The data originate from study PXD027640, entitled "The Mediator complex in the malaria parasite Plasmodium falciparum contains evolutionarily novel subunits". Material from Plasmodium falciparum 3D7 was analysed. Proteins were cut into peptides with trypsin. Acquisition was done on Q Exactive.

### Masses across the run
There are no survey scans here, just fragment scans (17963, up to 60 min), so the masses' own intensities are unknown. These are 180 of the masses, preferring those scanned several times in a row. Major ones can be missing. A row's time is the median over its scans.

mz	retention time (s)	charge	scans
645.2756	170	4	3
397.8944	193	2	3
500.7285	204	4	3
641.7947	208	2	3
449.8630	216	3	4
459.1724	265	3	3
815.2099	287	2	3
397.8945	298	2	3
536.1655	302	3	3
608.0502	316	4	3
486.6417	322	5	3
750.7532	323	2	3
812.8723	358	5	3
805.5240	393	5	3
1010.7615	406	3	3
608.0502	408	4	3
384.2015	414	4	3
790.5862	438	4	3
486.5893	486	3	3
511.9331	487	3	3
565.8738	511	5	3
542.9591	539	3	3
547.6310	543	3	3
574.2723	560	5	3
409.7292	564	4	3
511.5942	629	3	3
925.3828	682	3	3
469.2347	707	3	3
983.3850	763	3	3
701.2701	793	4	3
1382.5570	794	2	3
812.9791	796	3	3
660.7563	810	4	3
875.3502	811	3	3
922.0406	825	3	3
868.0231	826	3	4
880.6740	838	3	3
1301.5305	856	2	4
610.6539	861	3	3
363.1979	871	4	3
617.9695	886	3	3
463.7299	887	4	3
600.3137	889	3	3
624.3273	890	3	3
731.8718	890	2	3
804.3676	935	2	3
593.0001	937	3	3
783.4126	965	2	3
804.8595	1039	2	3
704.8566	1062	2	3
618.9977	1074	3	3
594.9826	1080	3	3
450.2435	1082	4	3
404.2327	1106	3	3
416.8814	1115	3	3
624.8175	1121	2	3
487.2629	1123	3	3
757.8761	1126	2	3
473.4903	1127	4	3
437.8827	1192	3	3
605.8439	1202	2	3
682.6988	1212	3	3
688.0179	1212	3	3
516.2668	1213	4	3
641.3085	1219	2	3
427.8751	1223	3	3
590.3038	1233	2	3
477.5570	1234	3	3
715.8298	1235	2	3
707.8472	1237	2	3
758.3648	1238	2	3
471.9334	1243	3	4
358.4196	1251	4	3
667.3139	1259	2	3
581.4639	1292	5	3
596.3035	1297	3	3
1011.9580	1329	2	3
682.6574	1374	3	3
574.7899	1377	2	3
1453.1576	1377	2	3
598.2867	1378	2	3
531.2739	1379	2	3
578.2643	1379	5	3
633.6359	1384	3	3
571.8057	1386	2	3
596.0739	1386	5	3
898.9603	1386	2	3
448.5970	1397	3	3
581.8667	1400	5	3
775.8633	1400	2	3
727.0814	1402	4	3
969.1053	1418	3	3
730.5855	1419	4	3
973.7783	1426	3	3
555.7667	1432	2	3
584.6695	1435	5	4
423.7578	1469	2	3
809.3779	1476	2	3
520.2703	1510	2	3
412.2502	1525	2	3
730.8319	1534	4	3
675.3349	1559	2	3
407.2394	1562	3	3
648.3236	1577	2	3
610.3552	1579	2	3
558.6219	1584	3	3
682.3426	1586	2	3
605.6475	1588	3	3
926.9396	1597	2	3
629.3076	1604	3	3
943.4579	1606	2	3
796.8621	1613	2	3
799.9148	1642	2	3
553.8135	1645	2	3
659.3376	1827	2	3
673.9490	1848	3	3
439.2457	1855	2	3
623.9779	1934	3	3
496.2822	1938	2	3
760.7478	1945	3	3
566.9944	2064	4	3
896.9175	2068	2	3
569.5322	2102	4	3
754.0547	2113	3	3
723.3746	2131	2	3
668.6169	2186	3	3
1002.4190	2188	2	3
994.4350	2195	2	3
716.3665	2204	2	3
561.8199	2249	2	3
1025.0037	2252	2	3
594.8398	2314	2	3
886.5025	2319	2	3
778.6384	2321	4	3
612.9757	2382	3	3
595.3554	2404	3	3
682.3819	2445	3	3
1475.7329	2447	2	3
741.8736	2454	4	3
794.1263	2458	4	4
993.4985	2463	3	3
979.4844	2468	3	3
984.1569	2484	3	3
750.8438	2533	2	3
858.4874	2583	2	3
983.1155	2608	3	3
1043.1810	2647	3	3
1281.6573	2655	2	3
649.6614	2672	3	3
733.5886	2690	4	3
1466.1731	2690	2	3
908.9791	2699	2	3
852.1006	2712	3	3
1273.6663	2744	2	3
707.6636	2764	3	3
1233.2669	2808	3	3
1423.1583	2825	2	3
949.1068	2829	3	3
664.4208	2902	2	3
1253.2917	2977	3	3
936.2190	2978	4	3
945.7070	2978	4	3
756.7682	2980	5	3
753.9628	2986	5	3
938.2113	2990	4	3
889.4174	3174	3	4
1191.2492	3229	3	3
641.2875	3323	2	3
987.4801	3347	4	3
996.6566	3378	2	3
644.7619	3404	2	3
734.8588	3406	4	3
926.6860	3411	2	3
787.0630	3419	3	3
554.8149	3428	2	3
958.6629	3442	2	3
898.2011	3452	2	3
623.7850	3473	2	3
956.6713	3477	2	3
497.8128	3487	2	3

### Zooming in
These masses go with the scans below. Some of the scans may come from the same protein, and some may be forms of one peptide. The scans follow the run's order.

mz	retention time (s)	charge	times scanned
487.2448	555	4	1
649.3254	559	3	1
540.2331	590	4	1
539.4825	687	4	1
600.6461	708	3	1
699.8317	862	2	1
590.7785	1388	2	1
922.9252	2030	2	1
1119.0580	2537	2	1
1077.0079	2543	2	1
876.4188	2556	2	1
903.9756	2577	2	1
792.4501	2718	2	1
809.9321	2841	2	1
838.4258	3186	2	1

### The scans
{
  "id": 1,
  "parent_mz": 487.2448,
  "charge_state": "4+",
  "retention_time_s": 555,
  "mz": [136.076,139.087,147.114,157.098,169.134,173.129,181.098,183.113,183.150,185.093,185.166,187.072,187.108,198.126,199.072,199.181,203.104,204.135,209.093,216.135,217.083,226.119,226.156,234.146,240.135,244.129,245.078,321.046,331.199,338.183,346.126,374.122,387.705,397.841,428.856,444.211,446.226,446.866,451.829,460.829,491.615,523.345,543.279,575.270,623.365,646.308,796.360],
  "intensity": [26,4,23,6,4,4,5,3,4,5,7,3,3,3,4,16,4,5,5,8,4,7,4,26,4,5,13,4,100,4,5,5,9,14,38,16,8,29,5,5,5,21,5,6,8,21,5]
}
Putative IDs: {"ILKDEETEDVKAEDPSK": "secure, 99%"}
Assignments:
mz,ion
147.114,y1 +K
234.146,y2 +S
331.199,y3 +P
446.226,y4 +D
575.270,y5 +E
646.308,y6 +A
387.705,y7++ +K
796.360,y14++
216.135,y2-H2O
157.098,y3-H2O++
169.134,b3-H2O++
199.181,a2
185.093,internal PS
217.083,internal DE-CO
244.129,internal KD
245.078,internal DE
346.126,internal TED
374.122,internal DEE
444.211,internal KAED

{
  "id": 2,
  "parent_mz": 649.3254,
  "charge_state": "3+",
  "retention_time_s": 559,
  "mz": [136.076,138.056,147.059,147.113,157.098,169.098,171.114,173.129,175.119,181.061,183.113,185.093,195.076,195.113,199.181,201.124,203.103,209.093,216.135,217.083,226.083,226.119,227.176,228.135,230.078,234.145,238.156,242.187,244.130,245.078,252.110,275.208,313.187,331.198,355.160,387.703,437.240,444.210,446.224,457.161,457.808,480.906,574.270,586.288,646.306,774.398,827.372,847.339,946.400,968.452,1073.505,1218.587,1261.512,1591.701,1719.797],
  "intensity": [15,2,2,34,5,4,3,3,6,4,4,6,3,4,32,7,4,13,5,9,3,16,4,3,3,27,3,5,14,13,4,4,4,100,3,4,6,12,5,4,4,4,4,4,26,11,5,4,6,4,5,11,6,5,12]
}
The same neutral mass as scan 1, at another charge and at about the same time. Recurring here: scan 1's y1, y2, y3, y4, y6 and y7++.
Putative IDs: {"ILKDEETEDVKAEDPSK": "secure, 99%"}
Assignments:
mz,ion
147.113,y1 +K
234.145,y2 +S
331.198,y3 +P
446.224,y4 +D
646.306,y6 +AE
774.398,y7 +K
387.703,y7++
437.240,y8++ +V
1218.587,y11 +TED
1591.701,y14 +DEE
1719.797,y15 +K
227.176,b2 +IL
1073.505,b9
216.135,y2-H2O
313.187,y3-H2O
157.098,y3-H2O++
199.181,a2
185.093,internal PS
217.083,internal DE-CO
242.187,internal LK
244.130,internal KD
245.078,internal DE
444.210,internal KAED

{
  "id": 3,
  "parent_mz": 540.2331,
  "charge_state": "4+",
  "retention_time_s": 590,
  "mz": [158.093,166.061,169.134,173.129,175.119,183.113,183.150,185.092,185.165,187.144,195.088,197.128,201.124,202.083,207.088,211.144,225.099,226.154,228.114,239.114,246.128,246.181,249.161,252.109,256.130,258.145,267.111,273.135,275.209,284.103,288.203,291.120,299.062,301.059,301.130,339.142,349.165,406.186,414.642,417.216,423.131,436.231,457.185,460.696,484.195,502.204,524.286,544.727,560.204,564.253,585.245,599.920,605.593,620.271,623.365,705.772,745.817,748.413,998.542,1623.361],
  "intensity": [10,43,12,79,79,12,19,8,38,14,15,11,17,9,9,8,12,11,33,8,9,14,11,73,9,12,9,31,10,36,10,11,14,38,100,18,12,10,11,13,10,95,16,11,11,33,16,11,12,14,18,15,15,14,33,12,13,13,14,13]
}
Putative IDs: none found

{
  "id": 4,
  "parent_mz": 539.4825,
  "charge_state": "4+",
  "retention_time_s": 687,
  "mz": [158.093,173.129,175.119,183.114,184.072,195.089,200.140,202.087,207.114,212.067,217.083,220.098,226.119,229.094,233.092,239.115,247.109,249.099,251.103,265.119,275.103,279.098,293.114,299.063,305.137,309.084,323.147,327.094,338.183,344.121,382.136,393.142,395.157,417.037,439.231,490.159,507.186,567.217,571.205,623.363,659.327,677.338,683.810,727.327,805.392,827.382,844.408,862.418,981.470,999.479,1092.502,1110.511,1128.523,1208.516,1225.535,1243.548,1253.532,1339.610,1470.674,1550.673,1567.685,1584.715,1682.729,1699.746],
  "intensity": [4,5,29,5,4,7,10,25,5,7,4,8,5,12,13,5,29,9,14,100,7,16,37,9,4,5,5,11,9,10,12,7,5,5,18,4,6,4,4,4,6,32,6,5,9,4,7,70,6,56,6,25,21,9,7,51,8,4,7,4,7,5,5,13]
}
Putative IDs: {"YEYDNNIDEHGQHTTYR": "secure, 99%"}
Assignments:
mz,ion
175.119,y1 +R
338.183,y2 +Y
439.231,y3 +T
677.338,y5 +HT
805.392,y6 +Q
862.418,y7 +G
999.479,y8 +H
1128.523,y9 +E
1243.548,y10 +D
1470.674,y12 +NI
1584.715,y13 +N
1699.746,y14 +D
293.114,b2 +YE
571.205,b4 +YD
158.093,y1-NH3
659.327,y5-H2O
844.408,y7-H2O
981.470,y8-H2O
1110.511,y9-H2O
1225.535,y10-H2O
1339.610,y11-NH3
727.327,y12-NH3++
1567.685,y13-NH3
1682.729,y14-NH3
275.103,b2-H2O
265.119,a2
195.089,internal HG
229.094,internal NN
239.115,internal HT
251.103,internal YD-CO
279.098,internal YD
323.147,internal HGQ
344.121,internal DNN
382.136,internal DEH
393.142,internal YDN
507.186,internal YDNN

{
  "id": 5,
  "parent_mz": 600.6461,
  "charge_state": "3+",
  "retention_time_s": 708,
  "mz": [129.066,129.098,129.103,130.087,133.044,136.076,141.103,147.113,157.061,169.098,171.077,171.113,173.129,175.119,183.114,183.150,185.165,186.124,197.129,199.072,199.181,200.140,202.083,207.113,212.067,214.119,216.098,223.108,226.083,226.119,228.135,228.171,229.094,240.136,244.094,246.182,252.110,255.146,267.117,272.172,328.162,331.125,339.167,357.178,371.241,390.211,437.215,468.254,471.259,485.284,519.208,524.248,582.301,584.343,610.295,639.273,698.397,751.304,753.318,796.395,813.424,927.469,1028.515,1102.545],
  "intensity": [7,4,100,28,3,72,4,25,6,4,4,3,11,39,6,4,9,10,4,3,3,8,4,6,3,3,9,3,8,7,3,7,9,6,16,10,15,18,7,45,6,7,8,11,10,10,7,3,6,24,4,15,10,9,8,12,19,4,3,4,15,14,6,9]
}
Putative IDs: {"VKNEISTTNDVNNVPR": "secure, 99%"}
Assignments:
mz,ion
175.119,y1 +R
272.172,y2 +P
371.241,y3 +V
186.124,y3++
485.284,y4 +N
698.397,y6 +VN
813.424,y7 +D
927.469,y8 +N
1028.515,y9 +T
228.171,b2 +VK
471.259,b4 +NE
584.343,b5 +I
1102.545,b10
255.146,y2-NH3
468.254,y4-NH3
582.301,y5-NH3
796.395,y7-NH3
328.162,internal VNN
331.125,internal TND
339.167,internal NEI-H2O
357.178,internal NEI

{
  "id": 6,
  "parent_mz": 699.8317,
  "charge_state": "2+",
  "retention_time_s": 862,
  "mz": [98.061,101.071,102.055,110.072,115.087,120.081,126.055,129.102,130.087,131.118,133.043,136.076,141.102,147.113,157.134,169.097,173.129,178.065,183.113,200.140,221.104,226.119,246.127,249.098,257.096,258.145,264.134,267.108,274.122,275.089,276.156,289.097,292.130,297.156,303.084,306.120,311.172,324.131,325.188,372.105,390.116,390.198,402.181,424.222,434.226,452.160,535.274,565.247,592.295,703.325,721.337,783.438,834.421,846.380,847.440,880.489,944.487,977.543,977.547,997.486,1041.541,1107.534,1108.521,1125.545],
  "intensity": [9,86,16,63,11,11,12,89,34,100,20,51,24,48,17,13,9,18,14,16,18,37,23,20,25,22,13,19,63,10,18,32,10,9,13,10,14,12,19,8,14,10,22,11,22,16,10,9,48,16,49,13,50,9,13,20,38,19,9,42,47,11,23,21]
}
Putative IDs: {"LC[Carbamidomethyl]QYIEGTSAEK": "secure, 99%"}
Assignments:
mz,ion
147.113,y1 +K
276.156,y2 +E
434.226,y4 +SA
535.274,y5 +T
592.295,y6 +G
721.337,y7 +E
834.421,y8 +I
997.486,y9 +Y
1125.545,y10 +Q
274.122,b2 +LC[Carbamidomethyl]
402.181,b3 +Q
565.247,b4 +Y
129.102,y1-H2O
130.087,y1-NH3
258.145,y2-H2O
703.325,y7-H2O
1107.534,y10-H2O
1108.521,y10-NH3
846.380,b7-H2O
246.127,a2
452.160,internal C[Carbamidomethyl]QY
101.071,immonium Q
102.055,immonium E
133.043,immonium C(cam)
136.076,immonium Y

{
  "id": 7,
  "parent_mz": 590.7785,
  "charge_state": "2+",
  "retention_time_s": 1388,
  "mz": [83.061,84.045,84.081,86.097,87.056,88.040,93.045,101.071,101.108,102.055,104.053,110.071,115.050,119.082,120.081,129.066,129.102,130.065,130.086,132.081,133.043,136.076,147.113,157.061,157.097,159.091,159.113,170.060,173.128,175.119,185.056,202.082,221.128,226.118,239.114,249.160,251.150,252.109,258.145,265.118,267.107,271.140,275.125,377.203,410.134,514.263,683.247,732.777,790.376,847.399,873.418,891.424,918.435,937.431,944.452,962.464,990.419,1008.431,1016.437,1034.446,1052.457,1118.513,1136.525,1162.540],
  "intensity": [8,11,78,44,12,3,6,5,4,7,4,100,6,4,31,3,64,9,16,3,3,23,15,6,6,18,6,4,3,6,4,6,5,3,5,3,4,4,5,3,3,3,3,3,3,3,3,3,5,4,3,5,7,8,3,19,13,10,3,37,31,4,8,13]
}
Putative IDs: no peptide assigned

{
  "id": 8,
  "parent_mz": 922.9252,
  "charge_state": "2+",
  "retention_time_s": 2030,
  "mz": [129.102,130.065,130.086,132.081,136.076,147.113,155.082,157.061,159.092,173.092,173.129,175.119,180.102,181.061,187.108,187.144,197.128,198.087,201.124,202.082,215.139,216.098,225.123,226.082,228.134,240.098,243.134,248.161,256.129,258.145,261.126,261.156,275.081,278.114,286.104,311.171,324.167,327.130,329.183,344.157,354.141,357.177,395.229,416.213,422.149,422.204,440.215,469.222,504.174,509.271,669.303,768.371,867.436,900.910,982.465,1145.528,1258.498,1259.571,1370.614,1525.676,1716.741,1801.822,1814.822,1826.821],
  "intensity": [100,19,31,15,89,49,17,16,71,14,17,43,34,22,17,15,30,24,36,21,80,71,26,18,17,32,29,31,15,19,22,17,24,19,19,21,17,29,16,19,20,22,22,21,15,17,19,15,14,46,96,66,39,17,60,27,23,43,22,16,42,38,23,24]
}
Putative IDs: {"ELSQQNYDVVC[Carbamidomethyl]NFTK": "secure, 99%"}
Assignments:
mz,ion
147.113,y1 +K
248.161,y2 +T
395.229,y3 +F
509.271,y4 +N
669.303,y5 +C[Carbamidomethyl]
768.371,y6 +V
867.436,y7 +V
982.465,y8 +D
1145.528,y9 +Y
1259.571,y10 +N
243.134,b2 +EL
129.102,y1-H2O
130.086,y1-NH3
1370.614,y11-NH3
225.123,b2-H2O
440.215,b4-H2O
215.139,a2
311.171,internal LSQ-H2O
329.183,internal LSQ
344.157,internal SQQ
422.149,internal C[Carbamidomethyl]NF
136.076,immonium Y

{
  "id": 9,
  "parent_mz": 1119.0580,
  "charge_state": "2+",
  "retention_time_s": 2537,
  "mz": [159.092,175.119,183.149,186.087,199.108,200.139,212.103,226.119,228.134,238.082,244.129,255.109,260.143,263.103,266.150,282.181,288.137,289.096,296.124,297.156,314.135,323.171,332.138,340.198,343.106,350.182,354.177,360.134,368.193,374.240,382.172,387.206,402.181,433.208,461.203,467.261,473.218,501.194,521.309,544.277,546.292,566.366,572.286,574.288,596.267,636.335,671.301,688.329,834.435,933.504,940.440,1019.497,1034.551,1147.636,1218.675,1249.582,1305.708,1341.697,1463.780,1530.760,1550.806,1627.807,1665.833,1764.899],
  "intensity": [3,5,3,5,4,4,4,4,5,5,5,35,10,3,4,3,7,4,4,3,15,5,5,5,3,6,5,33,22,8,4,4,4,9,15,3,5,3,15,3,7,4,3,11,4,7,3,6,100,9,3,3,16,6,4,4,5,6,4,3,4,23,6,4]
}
Putative IDs: {"ANC[Propionamide]IVDSGTSAITVPTDFLNK": "favoured, 75%", "something else": "outside chance, 25%"}
Assignments:
mz,ion
374.240,y3 +LNK
521.309,y4 +F
636.335,y5 +D
834.435,y7 +PT
933.504,y8 +V
1034.551,y9 +T
1147.636,y10 +I
1218.675,y11 +A
1305.708,y12 +S
1463.780,y14 +GT
1550.806,y15 +S
1665.833,y16 +D
1764.899,y17 +V
186.087,b2 +AN
360.134,b3 +C[Propionamide]
473.218,b4 +I
572.286,b5 +V
244.129,y2-NH3
343.106,b3-NH3
332.138,a3
199.108,internal PT
200.139,internal LN-CO
228.134,internal LN
260.143,internal C[Propionamide]I-CO
263.103,internal DF
288.137,internal C[Propionamide]I
289.096,internal NC[Propionamide]
296.124,internal PTD-H2O
314.135,internal PTD
387.206,internal C[Propionamide]IV
402.181,internal NC[Propionamide]I
461.203,internal PTDF
574.288,internal PTDFL
688.329,internal PTDFLN

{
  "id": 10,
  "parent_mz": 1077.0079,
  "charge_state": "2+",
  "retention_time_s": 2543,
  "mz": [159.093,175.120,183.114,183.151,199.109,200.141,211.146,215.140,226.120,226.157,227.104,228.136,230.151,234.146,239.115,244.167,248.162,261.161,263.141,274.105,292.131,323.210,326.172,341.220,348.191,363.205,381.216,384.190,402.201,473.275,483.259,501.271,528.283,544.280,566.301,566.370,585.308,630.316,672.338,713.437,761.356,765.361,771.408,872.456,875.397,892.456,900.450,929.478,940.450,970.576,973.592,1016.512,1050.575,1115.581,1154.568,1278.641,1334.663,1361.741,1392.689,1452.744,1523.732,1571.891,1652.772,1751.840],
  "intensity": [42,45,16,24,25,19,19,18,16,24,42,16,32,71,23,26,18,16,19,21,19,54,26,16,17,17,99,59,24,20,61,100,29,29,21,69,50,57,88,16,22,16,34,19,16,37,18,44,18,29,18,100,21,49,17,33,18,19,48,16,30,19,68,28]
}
Putative IDs: {"DGTKVEMNYVSGTVSGFFSK": "probable, 90%"}
Assignments:
mz,ion
234.146,y2 +SK
381.216,y3 +F
528.283,y4 +F
585.308,y5 +G
672.338,y6 +S
771.408,y7 +V
872.456,y8 +T
929.478,y9 +G
1016.512,y10 +S
1115.581,y11 +V
1278.641,y12 +Y
1392.689,y13 +N
1523.732,y14 +M
1652.772,y15 +E
1751.840,y16 +V
274.105,b3 +DGT
402.201,b4 +K
501.271,b5 +V
630.316,b6 +E
761.356,b7 +M
875.397,b8 +N
363.205,y3-H2O
384.190,b4-H2O
483.259,b5-H2O
473.275,a5
230.151,internal TK
263.141,internal YV
292.131,internal SGF

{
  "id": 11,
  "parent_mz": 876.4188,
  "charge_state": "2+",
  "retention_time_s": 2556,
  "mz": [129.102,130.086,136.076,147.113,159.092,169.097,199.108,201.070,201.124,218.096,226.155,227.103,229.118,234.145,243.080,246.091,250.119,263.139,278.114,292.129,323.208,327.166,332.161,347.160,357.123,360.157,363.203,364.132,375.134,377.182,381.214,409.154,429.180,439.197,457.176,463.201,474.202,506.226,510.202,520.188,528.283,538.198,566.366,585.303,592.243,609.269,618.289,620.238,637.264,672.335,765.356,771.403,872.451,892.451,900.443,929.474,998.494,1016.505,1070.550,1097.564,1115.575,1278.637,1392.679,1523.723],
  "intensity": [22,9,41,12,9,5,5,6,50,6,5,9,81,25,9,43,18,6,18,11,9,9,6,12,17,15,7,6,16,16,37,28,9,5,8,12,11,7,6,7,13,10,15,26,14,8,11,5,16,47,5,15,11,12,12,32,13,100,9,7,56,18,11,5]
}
Relative to scan 10, the neutral mass is about 401.18 Da lighter. Shared peaks include that scan's y7, y8, y9, y10, y11, y12, y13 and y14.
Putative IDs: {"VEMNYVSGTVSGFFSK": "secure, 99%"}
Assignments:
mz,ion
147.113,y1 +K
234.145,y2 +S
381.214,y3 +F
528.283,y4 +F
585.303,y5 +G
672.335,y6 +S
771.403,y7 +V
872.451,y8 +T
929.474,y9 +G
1016.505,y10 +S
1115.575,y11 +V
1278.637,y12 +Y
1392.679,y13 +N
1523.723,y14 +M
229.118,b2 +VE
360.157,b3 +M
474.202,b4 +N
637.264,b5 +Y
129.102,y1-H2O
130.086,y1-NH3
363.203,y3-H2O
998.494,y10-H2O
1097.564,y11-H2O
457.176,b4-NH3
620.238,b5-NH3
201.124,a2
332.161,a3
609.269,a5
218.096,internal MN-CO
246.091,internal MN
250.119,internal NY-CO
263.139,internal YV
278.114,internal NY
292.129,internal SGF
357.123,internal EMN-H2O
375.134,internal EMN
377.182,internal NYV
409.154,internal MNY
439.197,internal SGFF
538.198,internal EMNY
136.076,immonium Y

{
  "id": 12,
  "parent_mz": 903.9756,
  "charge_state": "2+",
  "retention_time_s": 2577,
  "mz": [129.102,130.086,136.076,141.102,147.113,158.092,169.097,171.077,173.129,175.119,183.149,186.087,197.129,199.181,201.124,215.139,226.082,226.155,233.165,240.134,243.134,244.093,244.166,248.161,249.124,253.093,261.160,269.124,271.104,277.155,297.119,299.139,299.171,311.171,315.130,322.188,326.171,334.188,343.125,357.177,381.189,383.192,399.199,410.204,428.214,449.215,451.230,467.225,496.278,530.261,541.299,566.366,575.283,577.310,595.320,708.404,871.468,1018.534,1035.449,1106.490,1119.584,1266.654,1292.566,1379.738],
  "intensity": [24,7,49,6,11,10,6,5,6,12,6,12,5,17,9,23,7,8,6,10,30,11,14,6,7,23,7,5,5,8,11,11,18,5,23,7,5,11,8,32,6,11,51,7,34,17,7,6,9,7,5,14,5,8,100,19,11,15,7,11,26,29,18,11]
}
Putative IDs: {"IENALFTFYLPVHDK": "secure, 99%"}
Assignments:
mz,ion
147.113,y1 +K
399.199,y3 +HD
595.320,y5 +PV
708.404,y6 +L
871.468,y7 +Y
1018.534,y8 +F
1119.584,y9 +T
1266.654,y10 +F
1379.738,y11 +L
243.134,b2 +IE
357.177,b3 +N
428.214,b4 +A
541.299,b5 +L
129.102,y1-H2O
130.086,y1-NH3
381.189,y3-H2O
577.310,y5-H2O
410.204,b4-H2O
215.139,a2
158.092,internal NA-CO
186.087,internal NA
197.129,internal PV
226.082,internal EN-H2O
233.165,internal LF-CO
244.093,internal EN
249.124,internal FT
253.093,internal HD
261.160,internal LF
277.155,internal YL
297.119,internal ENA-H2O
299.171,internal NAL
315.130,internal ENA
334.188,internal PVH
449.215,internal PVHD
136.076,immonium Y

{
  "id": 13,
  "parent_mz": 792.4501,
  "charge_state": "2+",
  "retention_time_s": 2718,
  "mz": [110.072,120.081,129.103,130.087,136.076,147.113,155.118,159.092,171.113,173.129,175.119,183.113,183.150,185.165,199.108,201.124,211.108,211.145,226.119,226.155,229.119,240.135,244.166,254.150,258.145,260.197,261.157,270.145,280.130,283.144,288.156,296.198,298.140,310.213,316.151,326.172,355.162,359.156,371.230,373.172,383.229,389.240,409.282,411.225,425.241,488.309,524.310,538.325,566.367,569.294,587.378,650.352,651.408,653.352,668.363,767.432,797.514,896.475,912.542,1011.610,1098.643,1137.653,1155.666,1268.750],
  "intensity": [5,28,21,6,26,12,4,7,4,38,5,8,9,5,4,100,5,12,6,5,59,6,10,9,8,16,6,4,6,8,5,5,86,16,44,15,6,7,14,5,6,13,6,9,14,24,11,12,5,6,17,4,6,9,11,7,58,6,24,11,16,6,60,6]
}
Putative IDs: {"DLSIGSVDPIVVELK": "secure, 99%"}
Assignments:
mz,ion
147.113,y1 +K
260.197,y2 +L
389.240,y3 +E
488.309,y4 +V
587.378,y5 +V
797.514,y7 +PI
912.542,y8 +D
1011.610,y9 +V
1098.643,y10 +S
1155.666,y11 +G
1268.750,y12 +I
229.119,b2 +DL
316.151,b3 +S
129.103,y1-H2O
130.087,y1-NH3
371.230,y3-H2O
1137.653,y11-H2O
211.108,b2-H2O
298.140,b3-H2O
411.225,b4-H2O
201.124,a2
288.156,a3
171.113,internal IG
183.150,internal PI-CO
211.145,internal PI
240.135,internal SIG-H2O
258.145,internal SIG
310.213,internal PIV
326.172,internal DPI
359.156,internal GSVD
409.282,internal PIVV
425.241,internal VDPI
538.325,internal PIVVE
651.408,internal PIVVEL

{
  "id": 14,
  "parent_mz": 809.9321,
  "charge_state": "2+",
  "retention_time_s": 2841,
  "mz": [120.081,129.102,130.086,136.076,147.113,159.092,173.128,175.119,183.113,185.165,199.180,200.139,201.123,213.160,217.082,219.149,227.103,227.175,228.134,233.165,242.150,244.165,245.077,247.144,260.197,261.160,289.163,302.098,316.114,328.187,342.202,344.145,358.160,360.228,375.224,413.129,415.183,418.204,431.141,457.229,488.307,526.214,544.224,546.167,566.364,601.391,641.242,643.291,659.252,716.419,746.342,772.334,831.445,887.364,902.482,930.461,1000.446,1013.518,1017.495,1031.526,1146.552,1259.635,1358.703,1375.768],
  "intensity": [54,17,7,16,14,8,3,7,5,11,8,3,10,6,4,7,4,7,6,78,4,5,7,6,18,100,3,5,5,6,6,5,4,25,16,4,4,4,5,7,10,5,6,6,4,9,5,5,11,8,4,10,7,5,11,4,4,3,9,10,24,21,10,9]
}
Putative IDs: {"LFVLDEADDLIDIK": "secure, 99%"}
Assignments:
mz,ion
147.113,y1 +K
260.197,y2 +I
375.224,y3 +D
488.307,y4 +I
601.391,y5 +L
716.419,y6 +D
831.445,y7 +D
902.482,y8 +A
1031.526,y9 +E
1146.552,y10 +D
1259.635,y11 +L
1358.703,y12 +V
261.160,b2 +LF
360.228,b3 +V
129.102,y1-H2O
130.086,y1-NH3
1013.518,y9-H2O
233.165,a2
185.165,internal VL-CO
213.160,internal VL
217.082,internal DE-CO
219.149,internal FV-CO
245.077,internal DE
247.144,internal FV
302.098,internal ADD
316.114,internal DEA
328.187,internal VLD
342.202,internal DLI
344.145,internal DDL
358.160,internal LDE
415.183,internal ADDL
431.141,internal DEAD
457.229,internal VLDE
120.081,immonium F
Likely also present: ILSVDGIGEIANNLSALNVDENR (3+), giving y1 175.119, b2 227.175, y2 289.163, y3 418.204, y6 746.342, y8 930.461, y9 1017.495

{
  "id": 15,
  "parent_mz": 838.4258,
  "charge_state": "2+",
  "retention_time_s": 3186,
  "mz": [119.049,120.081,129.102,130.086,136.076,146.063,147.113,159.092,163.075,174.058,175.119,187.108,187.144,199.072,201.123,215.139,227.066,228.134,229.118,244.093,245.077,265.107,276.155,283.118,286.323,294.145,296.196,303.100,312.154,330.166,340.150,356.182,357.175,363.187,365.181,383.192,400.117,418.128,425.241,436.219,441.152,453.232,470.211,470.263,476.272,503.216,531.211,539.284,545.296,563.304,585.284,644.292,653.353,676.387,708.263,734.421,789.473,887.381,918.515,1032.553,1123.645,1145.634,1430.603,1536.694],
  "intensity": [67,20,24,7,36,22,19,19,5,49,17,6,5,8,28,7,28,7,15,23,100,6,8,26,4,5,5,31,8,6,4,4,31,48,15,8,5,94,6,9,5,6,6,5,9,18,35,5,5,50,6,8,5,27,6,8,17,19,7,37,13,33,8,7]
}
Putative IDs: {"[Acetyl]-MEDILNEIISLSEK": "secure, 99%"}
Assignments:
mz,ion
147.113,y1 +K
276.155,y2 +E
363.187,y3 +S
476.272,y4 +L
563.304,y5 +S
676.387,y6 +I
789.473,y7 +I
918.515,y8 +E
1032.553,y9 +N
1145.634,y10 +L
174.058,b1 +[Acetyl]-M
303.100,b2 +E
418.128,b3 +D
531.211,b4 +I
644.292,b5 +L
887.381,b7 +NE
129.102,y1-H2O
130.086,y1-NH3
545.296,y5-H2O
400.117,b3-H2O
146.063,a1
503.216,a4
201.123,internal IS
227.066,internal ED-H2O
228.134,internal LN
229.118,internal DI
244.093,internal NE
245.077,internal ED
312.154,internal LSE-H2O
330.166,internal LSE
357.175,internal LNE
470.263,internal ILNE

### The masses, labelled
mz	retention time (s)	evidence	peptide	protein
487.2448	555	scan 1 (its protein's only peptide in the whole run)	ILKDEETEDVKAEDPSK	Eukaryotic translation initiation factor 3 subunit G (Q8IAZ3) (rests on one peptide)
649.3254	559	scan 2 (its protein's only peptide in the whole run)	ILKDEETEDVKAEDPSK	Eukaryotic translation initiation factor 3 subunit G (Q8IAZ3) (rests on one peptide)
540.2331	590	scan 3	no label	-
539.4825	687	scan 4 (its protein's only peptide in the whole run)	YEYDNNIDEHGQHTTYR	DnaJ protein, putative (Q8IHZ6) (rests on one peptide)
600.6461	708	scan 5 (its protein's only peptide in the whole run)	VKNEISTTNDVNNVPR	DNA polymerase delta subunit 3 (C0H4G4) (rests on one peptide)
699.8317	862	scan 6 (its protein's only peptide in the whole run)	LC[Carbamidomethyl]QYIEGTSAEK	DNA polymerase (Q9U0H1) (rests on one peptide)
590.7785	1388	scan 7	no label	-
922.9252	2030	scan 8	ELSQQNYDVVC[Carbamidomethyl]NFTK	RNA helicase (Q8IKP1)
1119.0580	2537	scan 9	ANC[Propionamide]IVDSGTSAITVPTDFLNK (uncertain)	PMII, if the peptide is right
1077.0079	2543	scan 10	DGTKVEMNYVSGTVSGFFSK	PMII (or a close relative)
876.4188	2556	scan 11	VEMNYVSGTVSGFFSK	PMII (or a close relative)
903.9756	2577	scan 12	IENALFTFYLPVHDK	PMII
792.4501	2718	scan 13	DLSIGSVDPIVVELK	PMII
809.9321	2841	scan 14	LFVLDEADDLIDIK	RNA helicase (Q8IKP1)
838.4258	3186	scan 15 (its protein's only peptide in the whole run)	[Acetyl]-MEDILNEIISLSEK	Syntaxin, Qa-SNARE family (Q8ILE4) (rests on one peptide)

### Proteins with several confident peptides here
- Scans 8 and 14: 2 peptides of RNA helicase (PF3D7_1459000, Q8IKP1). These scans cover residues 405-419 and 467-480 of its 741 residues.
- Scans 10, 11, 12 and 13: 4 peptides of Plasmepsin II (PMII, Q8I6V3). These scans cover residues 193-212, 254-268 and 273-287 of its 453 residues. 2 of the peptides could also come from a close relative. Scan 9 may belong here too.